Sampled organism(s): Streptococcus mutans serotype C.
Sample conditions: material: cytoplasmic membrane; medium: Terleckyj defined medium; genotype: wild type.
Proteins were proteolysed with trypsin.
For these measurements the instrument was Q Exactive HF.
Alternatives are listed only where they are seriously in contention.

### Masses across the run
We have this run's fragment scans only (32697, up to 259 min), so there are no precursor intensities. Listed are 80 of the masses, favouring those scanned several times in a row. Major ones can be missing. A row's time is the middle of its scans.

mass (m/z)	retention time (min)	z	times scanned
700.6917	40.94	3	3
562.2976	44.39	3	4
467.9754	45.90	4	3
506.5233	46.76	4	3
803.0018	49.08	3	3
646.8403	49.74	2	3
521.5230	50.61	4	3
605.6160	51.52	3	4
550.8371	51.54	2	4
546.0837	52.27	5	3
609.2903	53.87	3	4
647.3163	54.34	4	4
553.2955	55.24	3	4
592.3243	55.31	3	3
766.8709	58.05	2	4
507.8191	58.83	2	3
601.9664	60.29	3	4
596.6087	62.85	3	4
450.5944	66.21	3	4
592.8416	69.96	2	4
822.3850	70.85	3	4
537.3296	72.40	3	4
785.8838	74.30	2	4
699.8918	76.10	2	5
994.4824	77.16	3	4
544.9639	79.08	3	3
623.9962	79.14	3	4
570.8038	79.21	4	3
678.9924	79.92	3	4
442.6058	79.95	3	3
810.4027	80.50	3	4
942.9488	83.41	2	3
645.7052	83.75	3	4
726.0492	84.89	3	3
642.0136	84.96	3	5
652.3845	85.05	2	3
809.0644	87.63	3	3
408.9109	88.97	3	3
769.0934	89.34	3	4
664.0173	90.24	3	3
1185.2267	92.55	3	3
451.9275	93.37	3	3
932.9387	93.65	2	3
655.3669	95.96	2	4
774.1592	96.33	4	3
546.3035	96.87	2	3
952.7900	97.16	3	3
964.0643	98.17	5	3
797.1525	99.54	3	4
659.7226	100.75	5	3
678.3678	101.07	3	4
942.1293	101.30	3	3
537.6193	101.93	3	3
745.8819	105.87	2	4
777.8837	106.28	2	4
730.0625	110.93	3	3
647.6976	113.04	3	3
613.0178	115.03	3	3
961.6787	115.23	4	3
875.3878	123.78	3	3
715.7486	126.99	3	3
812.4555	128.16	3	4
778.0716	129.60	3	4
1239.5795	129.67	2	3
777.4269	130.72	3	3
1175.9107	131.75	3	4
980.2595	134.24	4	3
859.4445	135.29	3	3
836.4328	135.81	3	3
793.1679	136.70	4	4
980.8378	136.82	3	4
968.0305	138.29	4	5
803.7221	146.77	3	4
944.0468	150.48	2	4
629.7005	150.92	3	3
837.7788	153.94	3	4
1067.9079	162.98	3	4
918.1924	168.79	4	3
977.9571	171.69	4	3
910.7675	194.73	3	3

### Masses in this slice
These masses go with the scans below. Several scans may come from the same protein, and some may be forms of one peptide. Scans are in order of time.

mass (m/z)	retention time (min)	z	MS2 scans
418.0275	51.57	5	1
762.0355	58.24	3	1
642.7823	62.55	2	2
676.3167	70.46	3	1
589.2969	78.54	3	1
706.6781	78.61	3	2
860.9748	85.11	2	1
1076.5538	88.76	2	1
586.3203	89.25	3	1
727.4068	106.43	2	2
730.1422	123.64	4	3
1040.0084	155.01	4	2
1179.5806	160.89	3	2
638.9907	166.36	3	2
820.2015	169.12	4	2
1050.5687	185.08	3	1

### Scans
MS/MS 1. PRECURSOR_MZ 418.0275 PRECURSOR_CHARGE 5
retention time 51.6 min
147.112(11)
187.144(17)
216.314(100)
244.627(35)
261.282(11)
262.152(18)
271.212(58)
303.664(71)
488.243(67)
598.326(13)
Top candidate: MKINQYIDHTLLKPESR [60%]
Peaks accounted for: 244.627 y4++, 262.152 y2, 488.243 y4, 598.326 y10++

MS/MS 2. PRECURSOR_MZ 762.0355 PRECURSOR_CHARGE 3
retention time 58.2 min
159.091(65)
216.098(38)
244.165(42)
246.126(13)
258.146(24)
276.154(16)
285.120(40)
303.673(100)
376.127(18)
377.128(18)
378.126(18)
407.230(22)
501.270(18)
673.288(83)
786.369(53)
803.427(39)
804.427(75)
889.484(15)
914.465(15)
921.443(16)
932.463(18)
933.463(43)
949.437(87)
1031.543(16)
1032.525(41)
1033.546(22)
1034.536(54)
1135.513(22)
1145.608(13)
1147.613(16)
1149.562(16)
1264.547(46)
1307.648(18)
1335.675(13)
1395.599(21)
Top candidate: TREGNDLYWEMKESGVIEK [90%]
Peaks accounted for: 159.091 imm W, 258.146 y2-H2O, 276.154 y2, 673.288 b6, 786.369 b7, 889.484 y8, 921.443 a8, 949.437 b8, 1135.513 b9, 1149.562 y10, 1264.547 b10, 1335.675 y11, 1395.599 b11

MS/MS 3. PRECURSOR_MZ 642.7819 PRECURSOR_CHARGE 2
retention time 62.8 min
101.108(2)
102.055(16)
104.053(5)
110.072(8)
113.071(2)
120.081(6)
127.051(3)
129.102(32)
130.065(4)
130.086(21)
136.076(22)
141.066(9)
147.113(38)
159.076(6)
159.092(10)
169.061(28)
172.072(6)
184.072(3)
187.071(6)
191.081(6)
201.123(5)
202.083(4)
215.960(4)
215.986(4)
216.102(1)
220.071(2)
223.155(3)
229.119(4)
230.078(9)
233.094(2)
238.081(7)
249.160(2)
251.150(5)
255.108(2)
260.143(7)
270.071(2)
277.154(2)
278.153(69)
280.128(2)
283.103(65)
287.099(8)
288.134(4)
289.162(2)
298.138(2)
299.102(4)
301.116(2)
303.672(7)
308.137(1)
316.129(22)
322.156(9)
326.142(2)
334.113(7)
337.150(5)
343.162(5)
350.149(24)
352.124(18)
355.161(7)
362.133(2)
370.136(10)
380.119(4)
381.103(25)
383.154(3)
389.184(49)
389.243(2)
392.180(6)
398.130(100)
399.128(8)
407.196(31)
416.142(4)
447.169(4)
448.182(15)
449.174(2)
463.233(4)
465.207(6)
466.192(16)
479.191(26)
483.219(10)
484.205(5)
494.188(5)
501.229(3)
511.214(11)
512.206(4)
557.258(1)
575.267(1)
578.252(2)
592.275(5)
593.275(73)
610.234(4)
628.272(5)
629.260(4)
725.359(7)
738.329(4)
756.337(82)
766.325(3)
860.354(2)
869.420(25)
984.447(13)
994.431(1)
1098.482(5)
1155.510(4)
Top candidate: EGNDLYWEMK [99%]
Peaks accounted for: 101.108 imm K, 102.055 a1, 104.053 imm M, 129.102 y1-H2O, 130.086 y1-NH3, 136.076 imm Y, 147.113 y1, 159.076 a2, 159.092 imm W, 169.061 b2-H2O, 172.072 internal GN, 187.071 b2, 201.123 internal DL-CO, 202.083 internal ND-CO, 229.119 internal DL, 230.078 internal ND, 249.160 internal LY-CO, 260.143 y2-H2O, 277.154 internal LY, 278.153 y2, 283.103 b3-H2O, 287.099 internal GND, 288.134 internal WE-CO, 301.116 b3, 316.129 internal WE, 322.156 internal YW-CO, 343.162 internal NDL, 350.149 internal YW, 389.184 y3-H2O, 392.180 internal DLY, 398.130 b4-H2O, 407.196 y3, 416.142 b4, 447.169 internal WEM, 463.233 internal LYW, 479.191 internal YWE, 511.214 b5-H2O, 575.267 y4-H2O, 592.275 internal LYWE, 593.275 y4, 610.234 internal YWEM, 738.329 y5-H2O, 756.337 y5, 860.354 b7-H2O, 869.420 y6, 984.447 y7, 1098.482 y8, 1155.510 y9

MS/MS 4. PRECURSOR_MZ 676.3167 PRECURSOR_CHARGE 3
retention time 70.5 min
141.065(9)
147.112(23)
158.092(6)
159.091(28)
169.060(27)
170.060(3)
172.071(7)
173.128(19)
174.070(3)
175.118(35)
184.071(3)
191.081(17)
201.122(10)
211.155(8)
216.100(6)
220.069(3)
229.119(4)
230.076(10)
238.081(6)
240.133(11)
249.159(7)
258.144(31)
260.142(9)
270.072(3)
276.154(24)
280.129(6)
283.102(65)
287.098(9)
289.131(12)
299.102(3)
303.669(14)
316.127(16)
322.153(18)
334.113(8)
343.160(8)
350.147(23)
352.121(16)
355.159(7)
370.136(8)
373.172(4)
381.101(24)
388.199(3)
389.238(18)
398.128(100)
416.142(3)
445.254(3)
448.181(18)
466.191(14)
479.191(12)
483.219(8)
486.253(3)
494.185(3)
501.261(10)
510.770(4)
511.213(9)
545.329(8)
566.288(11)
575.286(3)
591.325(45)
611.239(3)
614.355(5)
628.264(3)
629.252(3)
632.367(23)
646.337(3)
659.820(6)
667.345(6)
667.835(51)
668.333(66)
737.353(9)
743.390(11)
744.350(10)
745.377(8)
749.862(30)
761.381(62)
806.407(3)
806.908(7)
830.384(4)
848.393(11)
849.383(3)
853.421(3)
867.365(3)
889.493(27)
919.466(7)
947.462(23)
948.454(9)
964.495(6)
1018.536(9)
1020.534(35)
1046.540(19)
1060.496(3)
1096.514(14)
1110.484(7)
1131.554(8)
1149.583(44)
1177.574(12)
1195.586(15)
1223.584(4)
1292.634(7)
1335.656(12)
Relative to scan 2, this peptide measures about 257.16 Da lighter. Shared peaks include that scan's y2, y8, y10 and y11. Moved by the same mass: scan 2's b6 to 416.142 (b4 here).
Top candidate: EGNDLYWEMKESGVIEK [99%]
Peaks accounted for: 147.112 y1, 159.091 imm W, 169.060 b2-H2O, 172.071 internal GN, 201.122 internal DL-CO, 229.119 internal DL, 230.076 internal ND, 258.144 y2-H2O, 260.142 internal MK, 276.154 y2, 283.102 b3-H2O, 287.098 internal GND, 316.127 internal WE, 322.153 internal YW-CO, 343.160 internal NDL, 350.147 internal YW, 373.172 internal ESGV, 389.238 y3, 398.128 b4-H2O, 416.142 b4, 445.254 y8++, 479.191 internal YWE, 510.770 y9++, 511.213 b5-H2O, 545.329 y5, 566.288 y10-H2O++, 575.286 y10++, 614.355 y6-H2O, 632.367 y6, 659.820 y11-NH3++, 668.333 y11++, 743.390 y7-H2O, 749.862 y12++, 806.407 y13++, 889.493 y8, 1020.534 y9, 1131.554 y10-H2O, 1149.583 y10, 1335.656 y11

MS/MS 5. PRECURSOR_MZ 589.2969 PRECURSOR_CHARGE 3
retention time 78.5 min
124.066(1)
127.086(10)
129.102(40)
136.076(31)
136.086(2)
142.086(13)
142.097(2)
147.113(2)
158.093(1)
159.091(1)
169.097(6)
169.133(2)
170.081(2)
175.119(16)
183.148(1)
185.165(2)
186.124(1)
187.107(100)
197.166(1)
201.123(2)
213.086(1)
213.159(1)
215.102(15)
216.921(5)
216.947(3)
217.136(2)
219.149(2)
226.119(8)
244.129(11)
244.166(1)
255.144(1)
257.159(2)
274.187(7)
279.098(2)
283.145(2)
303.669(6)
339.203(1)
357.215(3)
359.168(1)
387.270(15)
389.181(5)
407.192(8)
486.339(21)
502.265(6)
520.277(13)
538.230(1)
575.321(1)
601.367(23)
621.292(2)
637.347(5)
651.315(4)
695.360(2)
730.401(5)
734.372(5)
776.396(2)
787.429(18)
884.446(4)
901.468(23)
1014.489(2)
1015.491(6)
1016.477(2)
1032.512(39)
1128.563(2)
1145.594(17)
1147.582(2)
Top candidate: DVYDKIMNGEDVIVR [99%]
Peaks accounted for: 136.076 imm Y, 158.093 y1-NH3, 175.119 y1, 185.165 internal VI-CO, 187.107 a2, 213.159 internal VI, 215.102 b2, 244.129 internal DK, 257.159 y2-NH3, 274.187 y2, 279.098 internal YD, 357.215 internal DKI, 387.270 y3, 407.192 internal YDK, 486.339 y4, 520.277 internal YDKI, 601.367 y5, 621.292 b5, 637.347 y11++, 730.401 y6, 734.372 b6, 776.396 y13++, 787.429 y7, 884.446 y8-NH3, 901.468 y8, 1014.489 y9-H2O, 1015.491 y9-NH3, 1032.512 y9, 1128.563 y10-NH3, 1145.594 y10

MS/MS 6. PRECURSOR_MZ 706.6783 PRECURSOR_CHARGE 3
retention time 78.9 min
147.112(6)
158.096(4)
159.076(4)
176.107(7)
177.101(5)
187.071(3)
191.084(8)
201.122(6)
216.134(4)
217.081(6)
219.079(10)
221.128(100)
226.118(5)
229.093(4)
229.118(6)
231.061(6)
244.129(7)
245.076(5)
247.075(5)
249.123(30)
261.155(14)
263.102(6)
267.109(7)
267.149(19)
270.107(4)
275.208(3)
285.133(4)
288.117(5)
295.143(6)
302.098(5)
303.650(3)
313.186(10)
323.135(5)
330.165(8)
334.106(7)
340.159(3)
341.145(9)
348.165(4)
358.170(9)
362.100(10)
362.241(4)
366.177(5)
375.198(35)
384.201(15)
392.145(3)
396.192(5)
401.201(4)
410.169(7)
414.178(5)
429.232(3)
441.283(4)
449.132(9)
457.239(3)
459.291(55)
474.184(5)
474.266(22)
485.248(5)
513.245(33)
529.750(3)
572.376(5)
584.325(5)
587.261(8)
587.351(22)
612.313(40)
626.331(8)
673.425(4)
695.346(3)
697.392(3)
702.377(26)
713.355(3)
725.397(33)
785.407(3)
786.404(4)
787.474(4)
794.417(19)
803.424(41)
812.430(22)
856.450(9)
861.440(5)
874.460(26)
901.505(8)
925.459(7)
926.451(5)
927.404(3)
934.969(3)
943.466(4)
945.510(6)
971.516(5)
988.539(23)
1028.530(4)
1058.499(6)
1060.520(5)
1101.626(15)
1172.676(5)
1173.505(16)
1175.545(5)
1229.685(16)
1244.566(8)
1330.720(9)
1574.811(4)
Top candidate: VFHEVLSMDDAATDLVNNK [99%]
Peaks accounted for: 147.112 y1, 159.076 internal DA-CO, 187.071 internal DA, 191.084 internal SM-CO, 201.122 internal LS, 217.081 internal TD, 219.079 internal SM, 229.093 internal NN, 229.118 internal EV, 231.061 internal DD, 244.129 y2-NH3, 247.075 internal MD, 261.155 y2, 267.109 internal HE, 270.107 internal ATD-H2O, 285.133 internal FH, 288.117 internal ATD, 302.098 internal DDA, 330.165 internal TDL, 334.106 internal SMD, 348.165 internal HEV-H2O, 358.170 y3-NH3, 362.100 internal MDD, 366.177 internal HEV, 375.198 y3, 384.201 b3, 401.201 internal ATDL, 414.178 internal FHE, 429.232 internal EVLS, 449.132 internal SMDD, 457.239 y4-NH3, 474.266 y4, 485.248 a4, 513.245 b4, 529.750 b9++, 587.261 b10++, 587.351 y5, 612.313 b5, 702.377 y6, 725.397 b6, 785.407 y7-H2O, 786.404 y7-NH3, 794.417 b7-H2O, 803.424 y7, 812.430 b7, 856.450 y8-H2O, 874.460 y8, 925.459 b8-H2O, 943.466 b8, 1058.499 b9, 1060.520 y10, 1175.545 y11, 1244.566 b11
Probably co-isolated: TFFFDETGALSNNTLPSKK (3+, m/z 706.36): 249.123 b2, 275.208 y2, 362.241 y3, 396.192 b3, 459.291 y4, 572.376 y5, 673.425 y6, 901.505 y8, 988.539 y9, 1101.626 y10, 1229.685 y12

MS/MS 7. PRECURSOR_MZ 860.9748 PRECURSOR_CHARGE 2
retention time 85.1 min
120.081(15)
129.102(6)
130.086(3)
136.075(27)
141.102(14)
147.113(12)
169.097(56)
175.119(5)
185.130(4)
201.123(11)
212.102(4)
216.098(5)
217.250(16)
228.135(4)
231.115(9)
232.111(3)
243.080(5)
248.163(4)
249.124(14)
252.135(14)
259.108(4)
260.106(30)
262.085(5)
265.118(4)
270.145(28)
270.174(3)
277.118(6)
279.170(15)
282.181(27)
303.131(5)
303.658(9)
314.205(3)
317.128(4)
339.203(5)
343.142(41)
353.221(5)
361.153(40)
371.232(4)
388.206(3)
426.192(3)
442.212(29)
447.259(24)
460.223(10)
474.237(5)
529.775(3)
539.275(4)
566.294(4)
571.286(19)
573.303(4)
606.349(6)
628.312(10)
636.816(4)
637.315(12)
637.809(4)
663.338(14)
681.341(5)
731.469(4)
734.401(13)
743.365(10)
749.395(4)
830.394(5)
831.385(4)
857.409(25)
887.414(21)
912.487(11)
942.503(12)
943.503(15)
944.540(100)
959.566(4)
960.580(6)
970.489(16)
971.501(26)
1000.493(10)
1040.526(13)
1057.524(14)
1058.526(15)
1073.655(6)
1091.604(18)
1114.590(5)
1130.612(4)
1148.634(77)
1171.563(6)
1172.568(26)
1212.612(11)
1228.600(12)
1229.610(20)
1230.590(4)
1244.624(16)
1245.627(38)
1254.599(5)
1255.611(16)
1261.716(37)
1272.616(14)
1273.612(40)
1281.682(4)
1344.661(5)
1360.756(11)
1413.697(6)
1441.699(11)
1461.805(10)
Top candidate: VC(cam)TVIGFPLGATTSAVK [90%]
Peaks accounted for: 120.081 imm F, 129.102 y1-H2O, 130.086 y1-NH3, 147.113 y1, 232.111 a2, 260.106 b2, 314.205 internal TVI, 339.203 internal PLGA, 343.142 b3-H2O, 361.153 b3, 442.212 b4-H2O, 460.223 b4, 474.237 internal C(cam)TVI, 573.303 b5, 606.349 y6, 734.401 y8, 944.540 y10, 1091.604 y11, 1130.612 y12-H2O, 1148.634 y12, 1261.716 y13, 1461.805 y15

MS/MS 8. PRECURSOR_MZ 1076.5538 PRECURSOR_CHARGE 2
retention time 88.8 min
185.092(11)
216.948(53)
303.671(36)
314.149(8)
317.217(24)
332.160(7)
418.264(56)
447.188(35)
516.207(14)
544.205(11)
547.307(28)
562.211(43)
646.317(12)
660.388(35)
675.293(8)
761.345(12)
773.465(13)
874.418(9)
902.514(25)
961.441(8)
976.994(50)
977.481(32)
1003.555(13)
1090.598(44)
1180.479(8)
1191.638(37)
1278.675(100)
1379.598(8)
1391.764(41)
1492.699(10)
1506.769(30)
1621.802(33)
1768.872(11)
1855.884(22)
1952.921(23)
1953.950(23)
Top candidate: KAPSFDDLSTSTEILETGIK [99%]
Peaks accounted for: 185.092 internal PS, 314.149 internal PSF-H2O, 317.217 y3, 332.160 internal PSF, 418.264 y4, 547.307 y5, 562.211 internal PSFDD, 646.317 b6, 660.388 y6, 675.293 internal PSFDDL, 761.345 b7, 773.465 y7, 874.418 b8, 902.514 y8, 961.441 b9, 976.994 y18++, 1003.555 y9, 1090.598 y10, 1191.638 y11, 1278.675 y12, 1379.598 b13, 1391.764 y13, 1492.699 b14, 1506.769 y14, 1621.802 y15, 1768.872 y16, 1855.884 y17, 1952.921 y18

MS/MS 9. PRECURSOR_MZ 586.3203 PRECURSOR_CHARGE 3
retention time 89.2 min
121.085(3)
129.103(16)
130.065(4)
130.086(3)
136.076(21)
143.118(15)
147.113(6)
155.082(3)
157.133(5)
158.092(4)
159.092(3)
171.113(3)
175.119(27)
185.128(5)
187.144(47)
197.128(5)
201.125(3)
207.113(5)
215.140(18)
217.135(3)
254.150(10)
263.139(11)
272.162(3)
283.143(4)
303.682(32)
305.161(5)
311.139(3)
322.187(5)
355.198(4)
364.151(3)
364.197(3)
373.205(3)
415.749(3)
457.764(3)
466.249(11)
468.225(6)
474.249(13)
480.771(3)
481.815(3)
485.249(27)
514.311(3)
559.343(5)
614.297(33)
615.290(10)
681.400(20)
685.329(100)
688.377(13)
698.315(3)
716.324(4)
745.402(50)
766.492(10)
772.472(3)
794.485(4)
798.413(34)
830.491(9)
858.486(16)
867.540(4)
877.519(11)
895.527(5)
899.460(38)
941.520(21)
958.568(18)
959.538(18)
Top candidate: M(ox)RVALTGLTIAEYFR [99%]
Peaks accounted for: 136.076 imm Y, 143.118 internal VA-CO, 157.133 internal AL-CO, 158.092 y1-NH3, 171.113 internal VA, 175.119 y1, 185.128 internal AL, 187.144 internal LT-CO, 197.128 internal LT-H2O, 215.140 internal LT, 254.150 internal LTG-H2O, 272.162 internal LTG, 283.143 internal YF-CO, 305.161 y2-NH3, 311.139 internal YF, 322.187 y2, 364.151 internal AEY, 364.197 b7-H2O++, 373.205 b7++, 468.225 y3-NH3, 474.249 b4, 485.249 y3, 614.297 y4, 681.400 b7-CH4SO, 685.329 y5, 688.377 b6, 745.402 b7, 794.485 b8-CH4SO, 798.413 y6, 830.491 a8, 858.486 b8, 899.460 y7, 941.520 b9-H2O, 959.538 b9

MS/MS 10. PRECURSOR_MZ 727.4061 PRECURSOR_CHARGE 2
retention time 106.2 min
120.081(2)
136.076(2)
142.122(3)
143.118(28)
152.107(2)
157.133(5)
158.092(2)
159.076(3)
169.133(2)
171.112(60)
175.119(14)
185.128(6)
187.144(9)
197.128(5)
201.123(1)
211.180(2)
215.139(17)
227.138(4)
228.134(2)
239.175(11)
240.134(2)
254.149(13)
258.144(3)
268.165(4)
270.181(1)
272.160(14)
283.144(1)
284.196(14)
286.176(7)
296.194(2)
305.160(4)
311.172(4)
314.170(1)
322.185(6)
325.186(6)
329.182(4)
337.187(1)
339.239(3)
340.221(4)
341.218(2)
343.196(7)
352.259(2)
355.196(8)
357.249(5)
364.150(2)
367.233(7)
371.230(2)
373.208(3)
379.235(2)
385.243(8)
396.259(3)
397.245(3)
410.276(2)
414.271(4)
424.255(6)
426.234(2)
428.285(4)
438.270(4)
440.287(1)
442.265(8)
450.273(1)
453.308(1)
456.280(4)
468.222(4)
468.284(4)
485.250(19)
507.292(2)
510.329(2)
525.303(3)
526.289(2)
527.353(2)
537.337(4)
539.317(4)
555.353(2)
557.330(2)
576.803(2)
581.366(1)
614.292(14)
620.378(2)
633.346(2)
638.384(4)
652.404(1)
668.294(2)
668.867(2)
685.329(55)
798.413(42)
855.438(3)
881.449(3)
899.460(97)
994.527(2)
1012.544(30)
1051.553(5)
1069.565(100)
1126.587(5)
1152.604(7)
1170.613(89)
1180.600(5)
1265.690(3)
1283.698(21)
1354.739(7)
Relative to scan 9, this peptide measures about 303.14 Da lighter. Shared peaks include that scan's y1, y2, y3, y4, y5, y6 and y7. Moved by the same mass: scan 9's b4 to 171.112 (b2 here), b6 to 385.243 (b4 here), b7 to 442.265 (b5 here), b8 to 555.353 (b6 here).
Top candidate: VALTGLTIAEYFR [99%]
Peaks accounted for: 120.081 imm F, 136.076 imm Y, 143.118 a2, 157.133 internal AL-CO, 158.092 y1-NH3, 159.076 internal TG, 171.112 b2, 175.119 y1, 185.128 internal AL, 187.144 internal LT-CO, 197.128 internal LT-H2O, 215.139 internal LT, 254.149 internal LTG-H2O, 268.165 internal ALT-H2O, 272.160 internal LTG, 284.196 b3, 286.176 internal ALT, 305.160 y2-NH3, 314.170 internal IAE, 322.185 y2, 343.196 internal ALTG, 357.249 a4, 364.150 internal AEY, 367.233 b4-H2O, 373.208 internal TGLT, 385.243 b4, 414.271 a5, 424.255 b5-H2O, 442.265 b5, 468.222 y3-NH3, 485.250 y3, 527.353 a6, 537.337 b6-H2O, 555.353 b6, 576.803 y10-H2O++, 614.292 y4, 633.346 y11-H2O++, 638.384 b7-H2O, 668.867 y12-H2O++, 685.329 y5, 798.413 y6, 881.449 y7-H2O, 899.460 y7, 994.527 y8-H2O, 1012.544 y8, 1051.553 y9-H2O, 1069.565 y9, 1152.604 y10-H2O, 1170.613 y10, 1265.690 y11-H2O, 1283.698 y11, 1354.739 y12

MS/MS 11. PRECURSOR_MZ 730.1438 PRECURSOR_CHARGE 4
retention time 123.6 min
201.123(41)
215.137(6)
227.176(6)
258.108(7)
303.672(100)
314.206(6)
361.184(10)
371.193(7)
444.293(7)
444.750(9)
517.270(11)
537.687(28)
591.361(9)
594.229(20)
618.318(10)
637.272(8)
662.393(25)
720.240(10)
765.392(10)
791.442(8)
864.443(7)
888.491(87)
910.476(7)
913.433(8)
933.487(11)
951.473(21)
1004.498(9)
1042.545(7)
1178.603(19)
Top candidate: TVLIQELIHNIAQEHGGISVFTGVGER [90%]
Peaks accounted for: 201.123 b2, 314.206 b3, 361.184 y3, 371.193 internal IQE, 517.270 y5, 618.318 y6, 765.392 y7, 864.443 y8, 933.487 y9-H2O, 951.473 y9, 1004.498 y19++, 1178.603 y12

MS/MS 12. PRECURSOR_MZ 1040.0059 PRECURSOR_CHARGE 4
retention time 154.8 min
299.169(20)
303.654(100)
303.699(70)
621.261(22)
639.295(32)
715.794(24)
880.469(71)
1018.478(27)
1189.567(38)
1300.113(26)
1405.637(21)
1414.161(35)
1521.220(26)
Top candidate: TFDEQVANLVTILDGYFEGGGQHVNLNVMDLKDVYDK [60%]
Peaks accounted for: 299.169 internal QVA, 639.295 y5, 880.469 y7, 1018.478 b9, 1189.567 y21++

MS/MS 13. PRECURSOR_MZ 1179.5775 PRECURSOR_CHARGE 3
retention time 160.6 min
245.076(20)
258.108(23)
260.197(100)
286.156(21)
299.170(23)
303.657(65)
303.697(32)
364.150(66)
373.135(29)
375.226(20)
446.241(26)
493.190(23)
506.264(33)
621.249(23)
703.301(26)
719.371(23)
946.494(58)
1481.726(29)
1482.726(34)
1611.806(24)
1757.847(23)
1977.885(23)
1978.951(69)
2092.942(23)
Top candidate: TFDEQVANLVTILDGYFEGGGQHVNLNVMDLK [90%]
Peaks accounted for: 245.076 internal DE, 258.108 internal EQ, 260.197 y2, 299.170 internal QVA, 364.150 b3, 373.135 internal DEQ, 375.226 y3, 493.190 b4, 506.264 y4, 621.249 b5, 703.301 b6-NH3, 719.371 y6, 946.494 y8, 1481.726 y14, 1482.726 y14 M+1, 1757.847 y16, 2092.942 y19

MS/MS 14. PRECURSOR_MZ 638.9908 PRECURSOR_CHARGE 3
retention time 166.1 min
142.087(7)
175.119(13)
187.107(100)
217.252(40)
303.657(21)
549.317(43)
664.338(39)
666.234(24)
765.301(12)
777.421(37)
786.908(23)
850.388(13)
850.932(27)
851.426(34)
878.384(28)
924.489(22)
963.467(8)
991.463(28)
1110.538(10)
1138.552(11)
Top candidate: DVEGQDVLLFIDNIFR with a sodium ion in place of a proton (+21.982 Da) (unlocalised) [90%]
Peaks accounted for: 175.119 y1, 187.107 a2, 549.317 y4, 664.338 y5, 666.234 b6, 765.301 b7, 777.421 y6, 850.388 a8, 850.932 y14++, 851.426 y14++ M+1, 878.384 b8, 924.489 y7, 963.467 a9, 991.463 b9, 1110.538 a10, 1138.552 b10

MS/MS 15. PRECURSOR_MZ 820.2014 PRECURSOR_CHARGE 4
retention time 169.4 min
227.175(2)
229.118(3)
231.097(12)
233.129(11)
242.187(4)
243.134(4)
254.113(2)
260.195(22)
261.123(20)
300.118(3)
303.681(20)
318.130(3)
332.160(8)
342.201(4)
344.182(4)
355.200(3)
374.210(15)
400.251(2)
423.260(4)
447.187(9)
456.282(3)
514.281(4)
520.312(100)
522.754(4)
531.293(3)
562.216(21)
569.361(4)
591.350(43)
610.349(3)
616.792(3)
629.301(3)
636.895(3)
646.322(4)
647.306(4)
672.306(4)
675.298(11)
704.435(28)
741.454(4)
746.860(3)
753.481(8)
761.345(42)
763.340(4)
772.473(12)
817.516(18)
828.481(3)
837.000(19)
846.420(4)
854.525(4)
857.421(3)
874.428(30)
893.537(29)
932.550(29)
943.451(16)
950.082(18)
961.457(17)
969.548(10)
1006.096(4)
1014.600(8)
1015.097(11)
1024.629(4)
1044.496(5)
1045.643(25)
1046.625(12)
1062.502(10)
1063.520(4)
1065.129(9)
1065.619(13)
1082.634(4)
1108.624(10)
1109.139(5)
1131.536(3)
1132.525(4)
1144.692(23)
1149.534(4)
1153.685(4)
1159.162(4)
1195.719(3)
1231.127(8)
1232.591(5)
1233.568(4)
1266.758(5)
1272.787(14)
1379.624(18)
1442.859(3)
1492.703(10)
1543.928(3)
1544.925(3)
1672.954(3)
Relative to scan 8, the neutral mass is about 1125.68 Da heavier. Recurring here: that scan's b6, b7, b8, b9, b13 and b14. Shifted by that mass: that scan's y4 to 1543.928 (y14 here).
Top candidate: KAPSFDDLSTSTEILETGIKVIDLLAPYLK [99%]
Peaks accounted for: 227.175 internal IL, 229.118 internal DL, 231.097 internal TE, 233.129 internal PY-CO, 242.187 y2-H2O, 243.134 internal EI, 260.195 y2, 261.123 internal PY, 300.118 internal STE-H2O, 318.130 internal STE, 332.160 internal PSF, 342.201 internal IDL, 344.182 internal TEI, 400.251 internal TGIK, 423.260 y3, 447.187 internal PSFD, 456.282 internal KVID, 520.312 y4, 522.754 b10-H2O++, 531.293 b5, 562.216 internal PSFDD, 591.350 y5, 616.792 b12-H2O++, 629.301 b6-NH3, 636.895 y11++, 646.322 b6, 675.298 internal PSFDDL, 704.435 y6, 746.860 b14++, 761.345 b7, 772.473 y14++, 817.516 y7, 828.481 y15-NH3++, 837.000 y15++, 874.428 b8, 893.537 y16++, 932.550 y8, 943.451 b9-H2O, 950.082 y17++, 961.457 b9, 1006.096 y18-NH3++, 1014.600 y18++, 1015.097 y18++ M+1, 1044.496 b10-H2O, 1045.643 y9, 1062.502 b10, 1065.129 y19++, 1108.624 y20++, 1131.536 b11-H2O, 1132.525 b11-NH3, 1144.692 y10, 1149.534 b11, 1159.162 y21++, 1231.127 b23++, 1232.591 b12-H2O, 1233.568 b12-NH3, 1272.787 y11, 1379.624 b13, 1492.703 b14, 1543.928 y14, 1544.925 y14 M+1

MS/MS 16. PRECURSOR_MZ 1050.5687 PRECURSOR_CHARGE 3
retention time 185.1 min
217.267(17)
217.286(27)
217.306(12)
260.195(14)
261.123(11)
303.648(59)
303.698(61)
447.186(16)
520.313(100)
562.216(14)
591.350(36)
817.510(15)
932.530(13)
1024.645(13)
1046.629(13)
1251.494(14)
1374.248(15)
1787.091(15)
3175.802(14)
Relative to scan 15, this peptide measures about 128.09 Da lighter. The peaks in common include scan 15's y2, y4, y5, y7 and y8.
Top candidate: APSFDDLSTSTEILETGIKVIDLLAPYLK [60%]
Peaks accounted for: 260.195 y2, 261.123 internal PY, 447.186 internal PSFD, 520.313 y4, 562.216 internal PSFDD, 591.350 y5, 817.510 y7, 932.530 y8, 1374.248 y25++

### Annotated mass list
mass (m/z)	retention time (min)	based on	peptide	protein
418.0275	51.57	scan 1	MKINQYIDHTLLKPESR (uncertain)	deoC, if the peptide is right
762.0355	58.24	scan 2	TREGNDLYWEMKESGVIEK	atpD
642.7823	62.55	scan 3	EGNDLYWEMK	atpD
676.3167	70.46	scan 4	EGNDLYWEMKESGVIEK	atpD
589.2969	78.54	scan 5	DVYDKIMNGEDVIVR	pfl
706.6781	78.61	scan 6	VFHEVLSMDDAATDLVNNK	pfl
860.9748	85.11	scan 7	VC(cam)TVIGFPLGATTSAVK	deoC
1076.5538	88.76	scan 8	KAPSFDDLSTSTEILETGIK	atpD
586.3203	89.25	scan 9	M(ox)RVALTGLTIAEYFR	atpD
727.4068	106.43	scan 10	VALTGLTIAEYFR	atpD
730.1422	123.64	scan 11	TVLIQELIHNIAQEHGGISVFTGVGER	atpD
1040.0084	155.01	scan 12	TFDEQVANLVTILDGYFEGGGQHVNLNVMDLKDVYDK (uncertain)	pfl, if the peptide is right
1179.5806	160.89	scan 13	TFDEQVANLVTILDGYFEGGGQHVNLNVMDLK	pfl
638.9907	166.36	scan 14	DVEGQDVLLFIDNIFR with a sodium ion in place of a proton (+21.982 Da) (unlocalised)	atpD
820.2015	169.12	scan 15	KAPSFDDLSTSTEILETGIKVIDLLAPYLK	atpD
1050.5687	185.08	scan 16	APSFDDLSTSTEILETGIKVIDLLAPYLK (uncertain)	atpD, if the peptide is right

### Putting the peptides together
- Scans 2, 3, 4, 8, 9, 10, 11, 14 and 15: 9 peptides of ATP synthase subunit beta (atpD, P95789). These scans cover residues 118-147, 162-207 and 223-253 of its 468 residues. Scan 16 may belong here too.
- Scans 5, 6 and 13: 3 peptides of Formate acetyltransferase (pfl, Q59934). These scans cover residues 688-734 and 757-775 of its 775 residues. Scan 12 may belong here too.